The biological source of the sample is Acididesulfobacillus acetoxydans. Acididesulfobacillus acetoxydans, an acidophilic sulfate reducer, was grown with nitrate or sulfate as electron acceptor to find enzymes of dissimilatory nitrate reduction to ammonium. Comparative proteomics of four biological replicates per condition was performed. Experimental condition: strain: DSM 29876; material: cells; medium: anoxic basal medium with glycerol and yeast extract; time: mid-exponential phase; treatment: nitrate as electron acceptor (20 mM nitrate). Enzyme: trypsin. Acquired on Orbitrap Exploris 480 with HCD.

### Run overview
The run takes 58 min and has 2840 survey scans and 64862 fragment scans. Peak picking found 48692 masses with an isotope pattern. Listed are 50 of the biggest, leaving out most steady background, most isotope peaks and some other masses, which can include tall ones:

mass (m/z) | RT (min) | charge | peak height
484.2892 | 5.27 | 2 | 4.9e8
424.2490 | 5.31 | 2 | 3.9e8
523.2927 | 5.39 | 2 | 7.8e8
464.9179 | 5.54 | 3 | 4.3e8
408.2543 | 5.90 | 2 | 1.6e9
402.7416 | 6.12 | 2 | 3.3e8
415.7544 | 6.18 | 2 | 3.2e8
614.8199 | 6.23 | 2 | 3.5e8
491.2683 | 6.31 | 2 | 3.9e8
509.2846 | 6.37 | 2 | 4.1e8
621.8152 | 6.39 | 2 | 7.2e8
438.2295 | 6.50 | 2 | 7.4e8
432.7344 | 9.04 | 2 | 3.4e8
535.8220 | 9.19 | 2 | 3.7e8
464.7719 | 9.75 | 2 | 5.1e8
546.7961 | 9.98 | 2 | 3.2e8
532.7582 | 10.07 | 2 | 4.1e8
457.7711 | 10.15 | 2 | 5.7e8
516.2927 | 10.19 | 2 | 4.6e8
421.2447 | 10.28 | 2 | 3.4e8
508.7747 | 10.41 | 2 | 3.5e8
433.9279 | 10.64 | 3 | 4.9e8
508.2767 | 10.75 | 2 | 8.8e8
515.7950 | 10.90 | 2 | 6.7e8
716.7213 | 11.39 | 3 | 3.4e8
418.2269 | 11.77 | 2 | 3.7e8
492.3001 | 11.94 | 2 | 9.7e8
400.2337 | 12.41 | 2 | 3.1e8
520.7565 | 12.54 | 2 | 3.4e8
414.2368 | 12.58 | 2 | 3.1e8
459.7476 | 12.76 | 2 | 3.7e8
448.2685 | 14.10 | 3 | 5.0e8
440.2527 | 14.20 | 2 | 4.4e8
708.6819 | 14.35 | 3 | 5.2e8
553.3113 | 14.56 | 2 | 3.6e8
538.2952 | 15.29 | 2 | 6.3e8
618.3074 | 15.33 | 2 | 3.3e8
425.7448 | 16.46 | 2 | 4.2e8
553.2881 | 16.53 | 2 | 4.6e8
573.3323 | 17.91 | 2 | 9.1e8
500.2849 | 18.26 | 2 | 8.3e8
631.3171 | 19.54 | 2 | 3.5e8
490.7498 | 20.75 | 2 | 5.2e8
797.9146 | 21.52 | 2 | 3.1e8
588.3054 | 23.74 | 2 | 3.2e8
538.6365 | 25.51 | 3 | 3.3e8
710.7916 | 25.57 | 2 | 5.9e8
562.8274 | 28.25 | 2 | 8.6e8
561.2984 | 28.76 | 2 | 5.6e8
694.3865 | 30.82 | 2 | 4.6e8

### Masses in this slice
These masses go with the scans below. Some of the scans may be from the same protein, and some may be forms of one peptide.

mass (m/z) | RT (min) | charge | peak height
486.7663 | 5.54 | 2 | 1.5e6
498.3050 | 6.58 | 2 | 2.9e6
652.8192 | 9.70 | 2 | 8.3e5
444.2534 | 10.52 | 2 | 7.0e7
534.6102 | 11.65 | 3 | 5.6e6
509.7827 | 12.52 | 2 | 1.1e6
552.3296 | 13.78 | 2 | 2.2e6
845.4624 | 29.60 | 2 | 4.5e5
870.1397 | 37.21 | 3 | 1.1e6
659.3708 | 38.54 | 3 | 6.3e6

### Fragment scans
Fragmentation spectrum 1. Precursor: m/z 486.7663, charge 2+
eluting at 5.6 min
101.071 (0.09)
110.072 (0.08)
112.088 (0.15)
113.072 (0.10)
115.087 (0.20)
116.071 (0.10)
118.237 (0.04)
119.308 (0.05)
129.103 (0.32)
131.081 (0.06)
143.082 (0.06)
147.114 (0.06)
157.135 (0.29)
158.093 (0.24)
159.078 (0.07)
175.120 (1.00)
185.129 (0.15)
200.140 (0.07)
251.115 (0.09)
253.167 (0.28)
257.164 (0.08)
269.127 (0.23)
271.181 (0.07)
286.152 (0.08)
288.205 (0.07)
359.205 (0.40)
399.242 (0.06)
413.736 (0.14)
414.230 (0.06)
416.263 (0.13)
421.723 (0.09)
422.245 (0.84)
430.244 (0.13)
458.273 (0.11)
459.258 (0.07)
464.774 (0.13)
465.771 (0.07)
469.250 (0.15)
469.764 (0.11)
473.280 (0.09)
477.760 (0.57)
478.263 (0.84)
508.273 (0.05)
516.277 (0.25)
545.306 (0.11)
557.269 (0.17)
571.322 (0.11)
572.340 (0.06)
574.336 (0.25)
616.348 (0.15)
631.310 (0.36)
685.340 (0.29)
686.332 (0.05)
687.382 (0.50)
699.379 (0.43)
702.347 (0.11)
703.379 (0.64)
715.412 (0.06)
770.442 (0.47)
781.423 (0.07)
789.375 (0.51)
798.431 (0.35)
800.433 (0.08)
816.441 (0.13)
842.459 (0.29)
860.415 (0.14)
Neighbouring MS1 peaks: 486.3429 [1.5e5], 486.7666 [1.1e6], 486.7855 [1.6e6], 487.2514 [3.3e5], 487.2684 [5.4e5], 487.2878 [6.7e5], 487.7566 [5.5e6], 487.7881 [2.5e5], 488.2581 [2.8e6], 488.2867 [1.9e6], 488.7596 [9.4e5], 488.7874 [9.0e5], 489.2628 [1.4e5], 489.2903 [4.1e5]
Sequences that fit:
1) ERAAEQLR (0.99)
From: ATP-dependent protease ATPase subunit HslU (hslU, A0A8S0XZS8)
Interpreted peaks: 101.071 immonium Q; 112.088 immonium R-NH3; 158.093 y1-NH3; 175.120 y1; 269.127 b2-NH3; 271.181 y2-NH3; 286.152 b2; 288.205 y2; 413.736 y7-NH3++; 416.263 y3; 422.245 y7++; 477.760 p-H2O++; 545.306 y4; 557.269 b5; 616.348 y5; 687.382 y6

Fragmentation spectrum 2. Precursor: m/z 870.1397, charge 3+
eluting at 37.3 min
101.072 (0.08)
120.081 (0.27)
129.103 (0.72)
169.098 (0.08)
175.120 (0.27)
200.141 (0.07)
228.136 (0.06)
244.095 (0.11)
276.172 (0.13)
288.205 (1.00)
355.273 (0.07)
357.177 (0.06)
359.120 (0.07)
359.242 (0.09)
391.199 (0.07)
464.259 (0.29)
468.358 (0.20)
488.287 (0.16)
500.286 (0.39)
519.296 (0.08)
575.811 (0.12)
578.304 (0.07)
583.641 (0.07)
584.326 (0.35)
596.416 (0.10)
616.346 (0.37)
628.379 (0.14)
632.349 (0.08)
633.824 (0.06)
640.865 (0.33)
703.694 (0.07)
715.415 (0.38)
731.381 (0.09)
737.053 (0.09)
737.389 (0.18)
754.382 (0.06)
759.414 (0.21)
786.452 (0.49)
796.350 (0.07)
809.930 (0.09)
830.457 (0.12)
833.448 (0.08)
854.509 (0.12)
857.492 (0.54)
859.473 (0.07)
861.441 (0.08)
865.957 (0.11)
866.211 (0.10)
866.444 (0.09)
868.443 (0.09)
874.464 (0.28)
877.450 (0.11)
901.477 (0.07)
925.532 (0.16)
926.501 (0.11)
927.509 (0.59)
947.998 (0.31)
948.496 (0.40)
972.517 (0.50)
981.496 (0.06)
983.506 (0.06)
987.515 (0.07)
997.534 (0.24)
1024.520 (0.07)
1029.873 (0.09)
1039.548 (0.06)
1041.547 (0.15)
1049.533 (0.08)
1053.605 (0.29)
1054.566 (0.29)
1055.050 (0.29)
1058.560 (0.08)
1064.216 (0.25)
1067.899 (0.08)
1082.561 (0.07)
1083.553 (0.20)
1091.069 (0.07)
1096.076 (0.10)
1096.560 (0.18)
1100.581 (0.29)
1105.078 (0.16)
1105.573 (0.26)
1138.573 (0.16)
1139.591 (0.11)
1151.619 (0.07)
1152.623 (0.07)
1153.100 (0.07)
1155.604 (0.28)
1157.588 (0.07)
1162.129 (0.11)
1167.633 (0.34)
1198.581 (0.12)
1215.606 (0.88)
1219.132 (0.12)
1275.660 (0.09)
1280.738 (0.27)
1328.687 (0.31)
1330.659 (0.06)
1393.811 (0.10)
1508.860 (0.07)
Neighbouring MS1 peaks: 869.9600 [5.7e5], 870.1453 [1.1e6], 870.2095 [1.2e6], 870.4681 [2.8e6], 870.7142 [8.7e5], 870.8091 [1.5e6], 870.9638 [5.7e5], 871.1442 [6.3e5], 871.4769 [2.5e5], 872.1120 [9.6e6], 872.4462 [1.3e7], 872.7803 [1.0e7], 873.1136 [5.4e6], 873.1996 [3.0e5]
Sequences that fit:
1) KILIQEEAQNLIDQDAAVQEAIR (0.99)
From: ATP-dependent protease ATPase subunit HslU (hslU, A0A8S0XZS8)
Interpreted peaks: 101.072 immonium Q; 175.120 y1; 200.141 NL-CO internal; 228.136 NL internal; 244.095 DQ internal; 288.205 y2; 355.273 b3; 357.177 IDQ internal; 359.120 DQD internal; 359.242 y3; 468.358 b4; 488.287 y4; 575.811 b10-NH3++; 584.326 b10++; 596.416 b5; 616.346 y5; 632.349 b11-NH3++; 640.865 b11++; 715.415 y6; 786.452 y7; 854.509 b7; 857.492 y8; 925.532 b8; 972.517 y9; 1053.605 b9; 1082.561 y10-H2O; 1083.553 y10-NH3; 1100.581 y10; 1167.633 b10; 1198.581 y11-NH3; 1215.606 y11; 1280.738 b11; 1328.687 y12; 1393.811 b12
Probable second peptide in the scan: FKDKELDFSRIPAAEFVNTINNPAMKPDIR (4+), giving 276.172 b2; 391.199 b3; 500.286 y4; 519.296 b4; 628.379 y5; 830.457 y7; 927.509 y8; 1155.604 y10

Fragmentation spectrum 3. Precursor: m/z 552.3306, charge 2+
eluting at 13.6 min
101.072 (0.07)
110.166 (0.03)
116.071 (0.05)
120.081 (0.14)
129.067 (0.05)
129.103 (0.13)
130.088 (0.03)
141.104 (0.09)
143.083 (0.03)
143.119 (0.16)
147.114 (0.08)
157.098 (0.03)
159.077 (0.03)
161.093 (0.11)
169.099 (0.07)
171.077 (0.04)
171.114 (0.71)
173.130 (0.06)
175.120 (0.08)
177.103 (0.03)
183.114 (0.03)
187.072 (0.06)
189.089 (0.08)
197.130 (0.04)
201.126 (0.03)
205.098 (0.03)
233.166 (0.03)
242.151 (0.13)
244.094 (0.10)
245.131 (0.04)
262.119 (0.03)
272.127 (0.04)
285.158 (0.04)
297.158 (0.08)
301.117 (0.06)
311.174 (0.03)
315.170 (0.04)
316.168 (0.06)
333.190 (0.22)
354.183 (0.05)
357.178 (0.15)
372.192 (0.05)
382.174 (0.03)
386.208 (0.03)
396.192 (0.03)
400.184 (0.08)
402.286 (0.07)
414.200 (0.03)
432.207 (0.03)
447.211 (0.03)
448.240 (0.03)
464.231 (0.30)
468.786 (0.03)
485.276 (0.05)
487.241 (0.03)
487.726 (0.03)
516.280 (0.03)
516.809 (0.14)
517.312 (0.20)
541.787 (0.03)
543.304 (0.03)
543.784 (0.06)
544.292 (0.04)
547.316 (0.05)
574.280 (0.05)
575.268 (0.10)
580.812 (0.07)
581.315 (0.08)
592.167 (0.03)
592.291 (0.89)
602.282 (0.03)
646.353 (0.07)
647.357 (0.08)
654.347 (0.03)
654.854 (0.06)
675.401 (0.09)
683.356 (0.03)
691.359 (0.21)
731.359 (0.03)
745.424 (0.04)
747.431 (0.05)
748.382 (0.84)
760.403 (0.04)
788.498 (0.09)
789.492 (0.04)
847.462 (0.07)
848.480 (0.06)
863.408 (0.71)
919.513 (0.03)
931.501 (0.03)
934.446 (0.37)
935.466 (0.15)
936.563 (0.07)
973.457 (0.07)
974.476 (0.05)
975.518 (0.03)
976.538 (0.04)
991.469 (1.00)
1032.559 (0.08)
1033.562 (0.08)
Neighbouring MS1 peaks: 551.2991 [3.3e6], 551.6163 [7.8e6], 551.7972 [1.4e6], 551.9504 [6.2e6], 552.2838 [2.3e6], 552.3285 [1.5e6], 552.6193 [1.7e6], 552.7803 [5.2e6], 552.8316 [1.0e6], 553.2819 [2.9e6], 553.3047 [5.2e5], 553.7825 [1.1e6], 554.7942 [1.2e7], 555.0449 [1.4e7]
Sequences that fit:
1) APFIKVEATK (0.90)
From: ATP-dependent protease ATPase subunit HslU (hslU, A0A8S0XZS8)
Interpreted peaks: 120.081 immonium F; 129.103 y1-H2O; 130.088 y1-NH3; 141.104 a2; 147.114 y1; 169.099 b2; 316.168 b3; 448.240 y4; 516.809 y9++; 547.316 y5; 675.401 y6; 788.498 y7

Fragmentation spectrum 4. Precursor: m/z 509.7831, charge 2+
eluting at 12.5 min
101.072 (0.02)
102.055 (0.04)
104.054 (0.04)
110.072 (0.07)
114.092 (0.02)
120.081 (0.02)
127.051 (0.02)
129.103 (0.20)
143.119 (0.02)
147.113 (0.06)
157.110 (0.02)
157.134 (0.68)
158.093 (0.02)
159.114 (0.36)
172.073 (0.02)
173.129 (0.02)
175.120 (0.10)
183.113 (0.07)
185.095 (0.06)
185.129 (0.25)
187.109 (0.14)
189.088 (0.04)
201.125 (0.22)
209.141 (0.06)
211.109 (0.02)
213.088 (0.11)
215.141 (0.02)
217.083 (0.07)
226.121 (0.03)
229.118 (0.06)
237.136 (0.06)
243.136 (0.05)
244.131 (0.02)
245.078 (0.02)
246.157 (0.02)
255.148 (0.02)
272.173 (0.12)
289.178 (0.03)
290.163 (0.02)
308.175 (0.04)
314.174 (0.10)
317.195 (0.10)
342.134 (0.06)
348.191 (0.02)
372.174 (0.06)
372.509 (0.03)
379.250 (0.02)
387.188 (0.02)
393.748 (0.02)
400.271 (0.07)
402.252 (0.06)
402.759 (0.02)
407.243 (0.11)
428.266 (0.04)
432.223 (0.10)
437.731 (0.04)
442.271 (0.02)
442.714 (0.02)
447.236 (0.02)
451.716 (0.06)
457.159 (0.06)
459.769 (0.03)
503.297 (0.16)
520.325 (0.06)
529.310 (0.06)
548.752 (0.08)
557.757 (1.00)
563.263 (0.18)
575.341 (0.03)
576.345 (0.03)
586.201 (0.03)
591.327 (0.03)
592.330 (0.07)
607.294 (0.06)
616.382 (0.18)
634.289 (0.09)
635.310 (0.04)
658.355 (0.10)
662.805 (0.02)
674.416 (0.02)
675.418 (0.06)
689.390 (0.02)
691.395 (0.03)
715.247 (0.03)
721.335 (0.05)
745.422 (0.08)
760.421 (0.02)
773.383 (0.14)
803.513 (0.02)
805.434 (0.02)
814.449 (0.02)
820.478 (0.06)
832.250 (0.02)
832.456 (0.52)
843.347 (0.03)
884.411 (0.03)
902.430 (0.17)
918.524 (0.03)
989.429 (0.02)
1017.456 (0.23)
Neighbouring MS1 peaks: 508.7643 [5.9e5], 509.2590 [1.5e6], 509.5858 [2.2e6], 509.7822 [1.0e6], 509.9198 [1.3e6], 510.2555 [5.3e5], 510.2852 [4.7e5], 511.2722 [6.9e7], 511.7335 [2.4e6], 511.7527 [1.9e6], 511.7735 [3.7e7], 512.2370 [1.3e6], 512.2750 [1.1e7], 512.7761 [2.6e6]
Sequences that fit:
1) SVSEITQVR (0.99)
From: Coat F domain (DEACI_2870, A0A8S0XYI2)
Interpreted peaks: 101.072 immonium Q; 102.055 immonium E; 157.110 y1-H2O; 158.093 y1-NH3; 159.114 a2; 175.120 y1; 187.109 b2; 402.252 y3; 442.271 ITQV internal; 503.297 y4; 616.382 y5; 745.422 y6; 814.449 y7-H2O; 832.456 y7

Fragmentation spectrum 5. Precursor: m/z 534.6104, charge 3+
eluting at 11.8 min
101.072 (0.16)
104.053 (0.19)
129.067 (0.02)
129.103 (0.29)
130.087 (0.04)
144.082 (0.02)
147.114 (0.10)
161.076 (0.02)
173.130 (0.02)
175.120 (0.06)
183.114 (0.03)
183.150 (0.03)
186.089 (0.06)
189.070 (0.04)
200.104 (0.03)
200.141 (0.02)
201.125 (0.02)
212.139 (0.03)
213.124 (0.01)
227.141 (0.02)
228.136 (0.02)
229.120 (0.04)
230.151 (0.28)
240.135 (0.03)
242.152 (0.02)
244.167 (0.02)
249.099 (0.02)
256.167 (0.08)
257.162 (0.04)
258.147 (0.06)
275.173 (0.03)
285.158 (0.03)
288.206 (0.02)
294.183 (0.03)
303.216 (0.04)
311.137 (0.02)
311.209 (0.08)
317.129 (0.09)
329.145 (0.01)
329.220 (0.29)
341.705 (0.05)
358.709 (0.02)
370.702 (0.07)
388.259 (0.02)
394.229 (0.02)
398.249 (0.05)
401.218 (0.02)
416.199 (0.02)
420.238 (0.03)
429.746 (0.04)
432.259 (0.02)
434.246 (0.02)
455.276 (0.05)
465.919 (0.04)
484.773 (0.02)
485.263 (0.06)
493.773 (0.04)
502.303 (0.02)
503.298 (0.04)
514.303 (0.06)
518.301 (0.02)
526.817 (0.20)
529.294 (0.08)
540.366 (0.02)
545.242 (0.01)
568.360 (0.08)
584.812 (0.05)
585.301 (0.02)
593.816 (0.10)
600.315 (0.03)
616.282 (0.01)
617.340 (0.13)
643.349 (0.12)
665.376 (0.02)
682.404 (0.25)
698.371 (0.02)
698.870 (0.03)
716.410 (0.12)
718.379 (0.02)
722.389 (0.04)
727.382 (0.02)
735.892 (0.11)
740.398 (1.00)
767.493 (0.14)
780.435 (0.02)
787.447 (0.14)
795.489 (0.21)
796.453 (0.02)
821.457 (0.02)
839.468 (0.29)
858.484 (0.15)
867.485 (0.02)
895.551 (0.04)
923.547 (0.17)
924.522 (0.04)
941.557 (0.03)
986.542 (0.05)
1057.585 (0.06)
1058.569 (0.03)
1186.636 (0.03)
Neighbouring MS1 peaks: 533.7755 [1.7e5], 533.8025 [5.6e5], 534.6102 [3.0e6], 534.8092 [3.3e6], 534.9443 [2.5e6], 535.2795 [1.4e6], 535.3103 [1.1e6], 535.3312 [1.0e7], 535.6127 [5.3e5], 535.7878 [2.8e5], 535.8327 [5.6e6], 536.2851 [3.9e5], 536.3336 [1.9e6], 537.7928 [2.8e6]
Sequences that fit:
1) MGQVEAQAAVNAEKR (0.99)
From: ATP-dependent protease ATPase subunit HslU (hslU, A0A8S0XZS8)
Interpreted peaks: 101.072 immonium Q; 104.053 immonium M; 161.076 a2; 175.120 y1; 189.070 b2; 242.152 AAV internal; 285.158 GQV internal; 303.216 y2; 311.137 EAQ-H2O internal; 317.129 b3; 329.145 EAQ internal; 358.709 y6++; 394.229 y7++; 416.199 b4; 429.746 y8++; 432.259 y3; 484.773 y9-H2O++; 485.263 y9-NH3++; 493.773 y9++; 503.298 y4; 529.294 y10++; 545.242 b5; 584.812 y11-H2O++; 585.301 y11-NH3++; 593.816 y11++; 600.315 y5-NH3; 616.282 b6; 617.340 y5; 643.349 y12++; 698.371 y13-H2O++; 698.870 y13-NH3++; 716.410 y6; 727.382 y14-NH3++; 735.892 y14++; 787.447 y7; 858.484 y8; 986.542 y9; 1057.585 y10; 1186.636 y11
Probable second peptide in the scan: RLANLNLQK (2+), giving 147.114 y1; 275.173 y2; 388.259 y3; 455.276 b4; 502.303 y4; 568.360 b5; 682.404 b6; 795.489 b7; 923.547 b8

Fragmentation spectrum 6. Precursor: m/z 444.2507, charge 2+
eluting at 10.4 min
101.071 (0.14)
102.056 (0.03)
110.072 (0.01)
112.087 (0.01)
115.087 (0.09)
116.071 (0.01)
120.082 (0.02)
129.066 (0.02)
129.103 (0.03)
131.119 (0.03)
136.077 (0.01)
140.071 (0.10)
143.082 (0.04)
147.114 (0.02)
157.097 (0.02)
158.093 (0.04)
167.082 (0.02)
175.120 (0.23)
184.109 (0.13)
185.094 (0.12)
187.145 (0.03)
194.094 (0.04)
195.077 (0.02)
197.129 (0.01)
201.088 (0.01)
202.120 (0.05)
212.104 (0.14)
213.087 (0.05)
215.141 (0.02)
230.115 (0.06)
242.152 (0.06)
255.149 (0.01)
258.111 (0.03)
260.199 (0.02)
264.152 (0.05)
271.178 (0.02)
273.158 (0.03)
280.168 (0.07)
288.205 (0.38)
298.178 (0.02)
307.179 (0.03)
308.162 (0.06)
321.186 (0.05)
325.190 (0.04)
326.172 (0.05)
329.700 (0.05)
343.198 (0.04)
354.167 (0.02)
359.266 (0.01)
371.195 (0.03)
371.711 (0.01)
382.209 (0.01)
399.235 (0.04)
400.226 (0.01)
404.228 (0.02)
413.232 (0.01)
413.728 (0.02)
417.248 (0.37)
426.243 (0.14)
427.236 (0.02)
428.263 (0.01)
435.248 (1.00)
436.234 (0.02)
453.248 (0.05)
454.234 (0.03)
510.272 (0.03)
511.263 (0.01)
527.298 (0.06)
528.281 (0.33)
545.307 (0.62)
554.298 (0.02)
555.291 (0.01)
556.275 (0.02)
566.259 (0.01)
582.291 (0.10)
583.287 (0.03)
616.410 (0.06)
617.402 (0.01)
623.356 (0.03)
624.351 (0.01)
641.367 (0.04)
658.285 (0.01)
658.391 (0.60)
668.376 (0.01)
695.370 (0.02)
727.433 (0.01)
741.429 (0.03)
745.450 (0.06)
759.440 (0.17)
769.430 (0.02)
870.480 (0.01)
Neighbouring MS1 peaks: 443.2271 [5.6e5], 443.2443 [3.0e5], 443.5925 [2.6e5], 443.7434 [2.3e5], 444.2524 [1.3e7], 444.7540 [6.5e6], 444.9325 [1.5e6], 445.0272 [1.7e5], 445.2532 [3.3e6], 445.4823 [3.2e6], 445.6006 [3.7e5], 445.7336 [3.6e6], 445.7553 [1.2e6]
Sequences that fit:
1) QTLQEIR (0.90)
From: Coat F domain (DEACI_2870, A0A8S0XYI2)
Interpreted peaks: 101.071 a1; 102.056 immonium E; 112.087 immonium R-NH3; 158.093 y1-NH3; 175.120 y1; 187.145 TL-CO internal; 197.129 TL-H2O internal; 202.120 a2; 212.104 b2-H2O; 213.087 b2-NH3; 215.141 TL internal; 230.115 b2; 242.152 LQ internal; 258.111 QE internal; 264.152 y4-H2O++; 271.178 y2-NH3; 273.158 y4++; 288.205 y2; 321.186 y5-NH3++; 325.190 b3-H2O; 326.172 b3-NH3; 329.700 y5++; 343.198 b3; 371.195 LQE internal; 371.711 y6-NH3++; 399.235 y3-H2O; 417.248 y3; 435.248 p-H2O++; 453.248 b4-H2O; 454.234 b4-NH3; 527.298 y4-H2O; 528.281 y4-NH3; 545.307 y4; 582.291 b5-H2O; 641.367 y5-NH3; 658.391 y5; 695.370 b6-H2O; 741.429 y6-H2O; 759.440 y6

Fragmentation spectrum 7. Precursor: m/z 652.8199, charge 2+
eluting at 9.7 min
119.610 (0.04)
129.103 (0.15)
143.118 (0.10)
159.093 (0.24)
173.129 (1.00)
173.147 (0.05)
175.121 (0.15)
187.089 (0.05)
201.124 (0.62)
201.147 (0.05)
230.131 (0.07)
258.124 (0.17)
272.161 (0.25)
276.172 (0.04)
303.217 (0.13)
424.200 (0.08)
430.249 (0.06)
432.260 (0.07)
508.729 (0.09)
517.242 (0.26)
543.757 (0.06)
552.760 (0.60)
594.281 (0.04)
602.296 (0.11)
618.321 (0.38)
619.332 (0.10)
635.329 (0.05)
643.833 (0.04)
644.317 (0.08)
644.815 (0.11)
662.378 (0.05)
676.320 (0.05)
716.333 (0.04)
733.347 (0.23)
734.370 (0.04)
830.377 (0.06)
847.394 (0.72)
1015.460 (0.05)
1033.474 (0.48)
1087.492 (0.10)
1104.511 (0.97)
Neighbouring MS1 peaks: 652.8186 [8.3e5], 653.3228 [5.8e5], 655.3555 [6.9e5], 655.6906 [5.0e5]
Sequences that fit:
1) TVAWNDGEEKR (0.99)
From: Sigma-E processing peptidase SpoIIGA (DEACI_0182, A0A8S0X118)
Interpreted peaks: 159.093 immonium W; 173.129 a2; 175.121 y1; 201.124 b2; 230.131 AW-CO internal; 258.124 AW internal; 272.161 b3; 303.217 y2; 424.200 y7++; 432.260 y3; 508.729 y8-NH3++; 517.242 y8++; 543.757 y9-H2O++; 552.760 y9++; 602.296 y10++; 618.321 y5; 716.333 y6-NH3; 733.347 y6; 830.377 y7-NH3; 847.394 y7; 1015.460 y8-H2O; 1033.474 y8; 1087.492 y9-NH3; 1104.511 y9

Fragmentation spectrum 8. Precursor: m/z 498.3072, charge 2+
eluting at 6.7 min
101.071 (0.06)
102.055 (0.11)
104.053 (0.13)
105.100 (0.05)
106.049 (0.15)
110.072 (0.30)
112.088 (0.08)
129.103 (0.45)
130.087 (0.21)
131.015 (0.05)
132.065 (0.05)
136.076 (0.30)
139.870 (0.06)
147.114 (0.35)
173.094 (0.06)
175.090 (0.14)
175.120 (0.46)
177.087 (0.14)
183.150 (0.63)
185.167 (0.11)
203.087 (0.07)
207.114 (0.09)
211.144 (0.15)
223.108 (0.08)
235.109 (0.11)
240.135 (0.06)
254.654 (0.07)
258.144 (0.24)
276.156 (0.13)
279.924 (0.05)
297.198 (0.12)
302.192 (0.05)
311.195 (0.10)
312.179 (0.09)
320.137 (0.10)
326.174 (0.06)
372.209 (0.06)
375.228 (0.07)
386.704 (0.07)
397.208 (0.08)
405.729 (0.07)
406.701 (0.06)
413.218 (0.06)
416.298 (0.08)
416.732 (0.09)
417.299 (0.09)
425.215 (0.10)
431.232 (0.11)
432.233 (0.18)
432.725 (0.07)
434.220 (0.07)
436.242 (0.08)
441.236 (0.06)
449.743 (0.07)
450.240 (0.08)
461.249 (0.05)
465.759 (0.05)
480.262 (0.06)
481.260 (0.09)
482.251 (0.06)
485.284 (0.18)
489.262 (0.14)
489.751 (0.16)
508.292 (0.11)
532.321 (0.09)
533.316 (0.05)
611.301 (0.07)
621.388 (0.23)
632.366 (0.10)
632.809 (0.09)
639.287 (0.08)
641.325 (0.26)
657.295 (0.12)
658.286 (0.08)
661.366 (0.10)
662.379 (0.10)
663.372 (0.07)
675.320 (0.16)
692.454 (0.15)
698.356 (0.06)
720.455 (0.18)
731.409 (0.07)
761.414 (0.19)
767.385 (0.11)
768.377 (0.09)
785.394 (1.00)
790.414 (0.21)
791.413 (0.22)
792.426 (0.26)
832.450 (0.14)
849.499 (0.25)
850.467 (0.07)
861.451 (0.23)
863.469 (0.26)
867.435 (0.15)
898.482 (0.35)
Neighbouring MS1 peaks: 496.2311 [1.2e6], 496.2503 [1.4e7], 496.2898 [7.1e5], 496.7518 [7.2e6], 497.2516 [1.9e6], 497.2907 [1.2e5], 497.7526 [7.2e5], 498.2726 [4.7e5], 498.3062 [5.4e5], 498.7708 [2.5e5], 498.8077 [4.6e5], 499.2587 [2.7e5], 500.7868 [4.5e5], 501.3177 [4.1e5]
Sequences that fit:
1) RLHTIVEK (0.90)
From: ATP-dependent protease ATPase subunit HslU (hslU, A0A8S0XZS8)
Interpreted peaks: 102.055 immonium E; 110.072 immonium H; 112.088 immonium R-NH3; 129.103 y1-H2O; 130.087 y1-NH3; 147.114 y1; 254.654 b4++; 258.144 y2-H2O; 276.156 y2; 302.192 b5-H2O++; 311.195 b5++; 375.228 y3; 416.732 b7-NH3++; 508.292 b4; 621.388 b5; 720.455 b6; 849.499 b7

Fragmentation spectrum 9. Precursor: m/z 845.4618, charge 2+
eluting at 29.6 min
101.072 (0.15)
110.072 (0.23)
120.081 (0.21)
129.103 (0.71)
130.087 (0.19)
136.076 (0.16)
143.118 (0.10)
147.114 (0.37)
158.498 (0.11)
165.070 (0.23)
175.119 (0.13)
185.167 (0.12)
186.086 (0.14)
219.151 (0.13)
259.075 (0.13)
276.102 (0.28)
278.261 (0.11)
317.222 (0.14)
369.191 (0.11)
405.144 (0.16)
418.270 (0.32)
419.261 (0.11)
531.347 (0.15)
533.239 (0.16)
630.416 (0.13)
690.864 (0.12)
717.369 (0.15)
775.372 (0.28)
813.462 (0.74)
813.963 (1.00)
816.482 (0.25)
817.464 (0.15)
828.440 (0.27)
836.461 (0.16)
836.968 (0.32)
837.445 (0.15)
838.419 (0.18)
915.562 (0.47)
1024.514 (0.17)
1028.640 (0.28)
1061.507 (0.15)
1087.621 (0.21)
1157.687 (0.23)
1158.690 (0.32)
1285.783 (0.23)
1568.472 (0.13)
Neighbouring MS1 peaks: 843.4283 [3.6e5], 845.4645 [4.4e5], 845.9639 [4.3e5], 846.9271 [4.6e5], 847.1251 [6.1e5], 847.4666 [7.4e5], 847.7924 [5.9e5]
Sequences that fit:
1) M(+15.99)QEKEIVADVLTGLK (0.99)
From: Coat F domain (DEACI_2870, A0A8S0XYI2)
Interpreted peaks: 101.072 immonium Q; 129.103 y1-H2O; 130.087 y1-NH3; 147.114 y1; 259.075 b2-NH3; 276.102 b2; 317.222 y3; 405.144 b3; 418.270 y4; 531.347 y5; 533.239 b4; 630.416 y6; 775.372 b6; 813.462 p-CH4SO++; 813.963 p-CH4SO++ isotope; 816.482 y8; 836.461 p-H2O++; 915.562 y9; 1028.640 y10; 1157.687 y11; 1158.690 y11 isotope; 1285.783 y12

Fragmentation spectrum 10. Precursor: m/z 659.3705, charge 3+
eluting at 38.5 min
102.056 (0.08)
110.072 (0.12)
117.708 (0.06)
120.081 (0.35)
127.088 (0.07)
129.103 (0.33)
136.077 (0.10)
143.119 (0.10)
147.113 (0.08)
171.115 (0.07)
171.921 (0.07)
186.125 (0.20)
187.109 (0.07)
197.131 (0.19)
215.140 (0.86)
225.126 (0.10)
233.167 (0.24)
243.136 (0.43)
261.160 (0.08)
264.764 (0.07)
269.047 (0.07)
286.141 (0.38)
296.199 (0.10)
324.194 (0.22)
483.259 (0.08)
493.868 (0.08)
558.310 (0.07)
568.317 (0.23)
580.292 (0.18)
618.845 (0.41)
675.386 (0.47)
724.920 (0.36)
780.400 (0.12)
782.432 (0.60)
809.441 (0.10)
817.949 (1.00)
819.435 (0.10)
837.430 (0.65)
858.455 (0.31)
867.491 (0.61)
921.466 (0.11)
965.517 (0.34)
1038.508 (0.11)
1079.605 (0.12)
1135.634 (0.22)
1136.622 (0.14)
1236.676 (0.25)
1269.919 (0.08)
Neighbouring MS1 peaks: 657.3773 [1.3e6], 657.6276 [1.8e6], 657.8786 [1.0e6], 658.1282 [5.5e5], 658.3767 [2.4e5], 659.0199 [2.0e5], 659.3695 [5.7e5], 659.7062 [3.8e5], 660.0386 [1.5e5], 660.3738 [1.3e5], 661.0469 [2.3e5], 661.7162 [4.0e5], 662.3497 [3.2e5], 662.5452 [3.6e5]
Sequences that fit:
1) EIVADVLTGLKGSLGNYAR (0.99)
From: Coat F domain (DEACI_2870, A0A8S0XYI2)
Interpreted peaks: 102.056 a1; 136.077 immonium Y; 143.119 VA-CO internal; 171.115 VA internal; 186.125 KG internal; 215.140 a2; 225.126 b2-H2O; 243.136 b2; 286.141 VAD internal; 324.194 b3-H2O; 483.259 y9++; 568.317 y11++; 580.292 y5; 618.845 y12++; 675.386 y13++; 724.920 y14++; 780.400 y7; 782.432 y15++; 809.441 y16-NH3++; 817.949 y16++; 837.430 y8; 867.491 y17++; 965.517 y9; 1135.634 y11; 1236.676 y12

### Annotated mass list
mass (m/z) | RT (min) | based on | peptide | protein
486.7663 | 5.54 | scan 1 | ERAAEQLR | hslU
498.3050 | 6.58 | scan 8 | RLHTIVEK | hslU
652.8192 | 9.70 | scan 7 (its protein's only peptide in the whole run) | TVAWNDGEEKR | Sigma-E processing peptidase SpoIIGA (A0A8S0X118) (rests on one peptide)
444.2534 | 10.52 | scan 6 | QTLQEIR | Coat F domain (A0A8S0XYI2)
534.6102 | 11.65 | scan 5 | MGQVEAQAAVNAEKR | hslU
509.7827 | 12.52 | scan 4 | SVSEITQVR | Coat F domain (A0A8S0XYI2)
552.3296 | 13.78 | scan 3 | APFIKVEATK | hslU
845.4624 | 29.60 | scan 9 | M(+15.99)QEKEIVADVLTGLK | Coat F domain (A0A8S0XYI2)
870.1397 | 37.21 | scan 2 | KILIQEEAQNLIDQDAAVQEAIR | hslU
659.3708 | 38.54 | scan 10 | EIVADVLTGLKGSLGNYAR | Coat F domain (A0A8S0XYI2)

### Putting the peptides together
- Scans 1, 2, 3, 5 and 8: 5 peptides of ATP-dependent protease ATPase subunit HslU (hslU, A0A8S0XZS8). These scans cover residues 76-85, 116-130, 174-181, 239-261 and 409-416 of its 459 residues.
- Scans 4, 6, 9 and 10: 4 peptides of Coat F domain (DEACI_2870, A0A8S0XYI2). These scans cover residues 1-23, 35-41 and 68-76 of its 82 residues.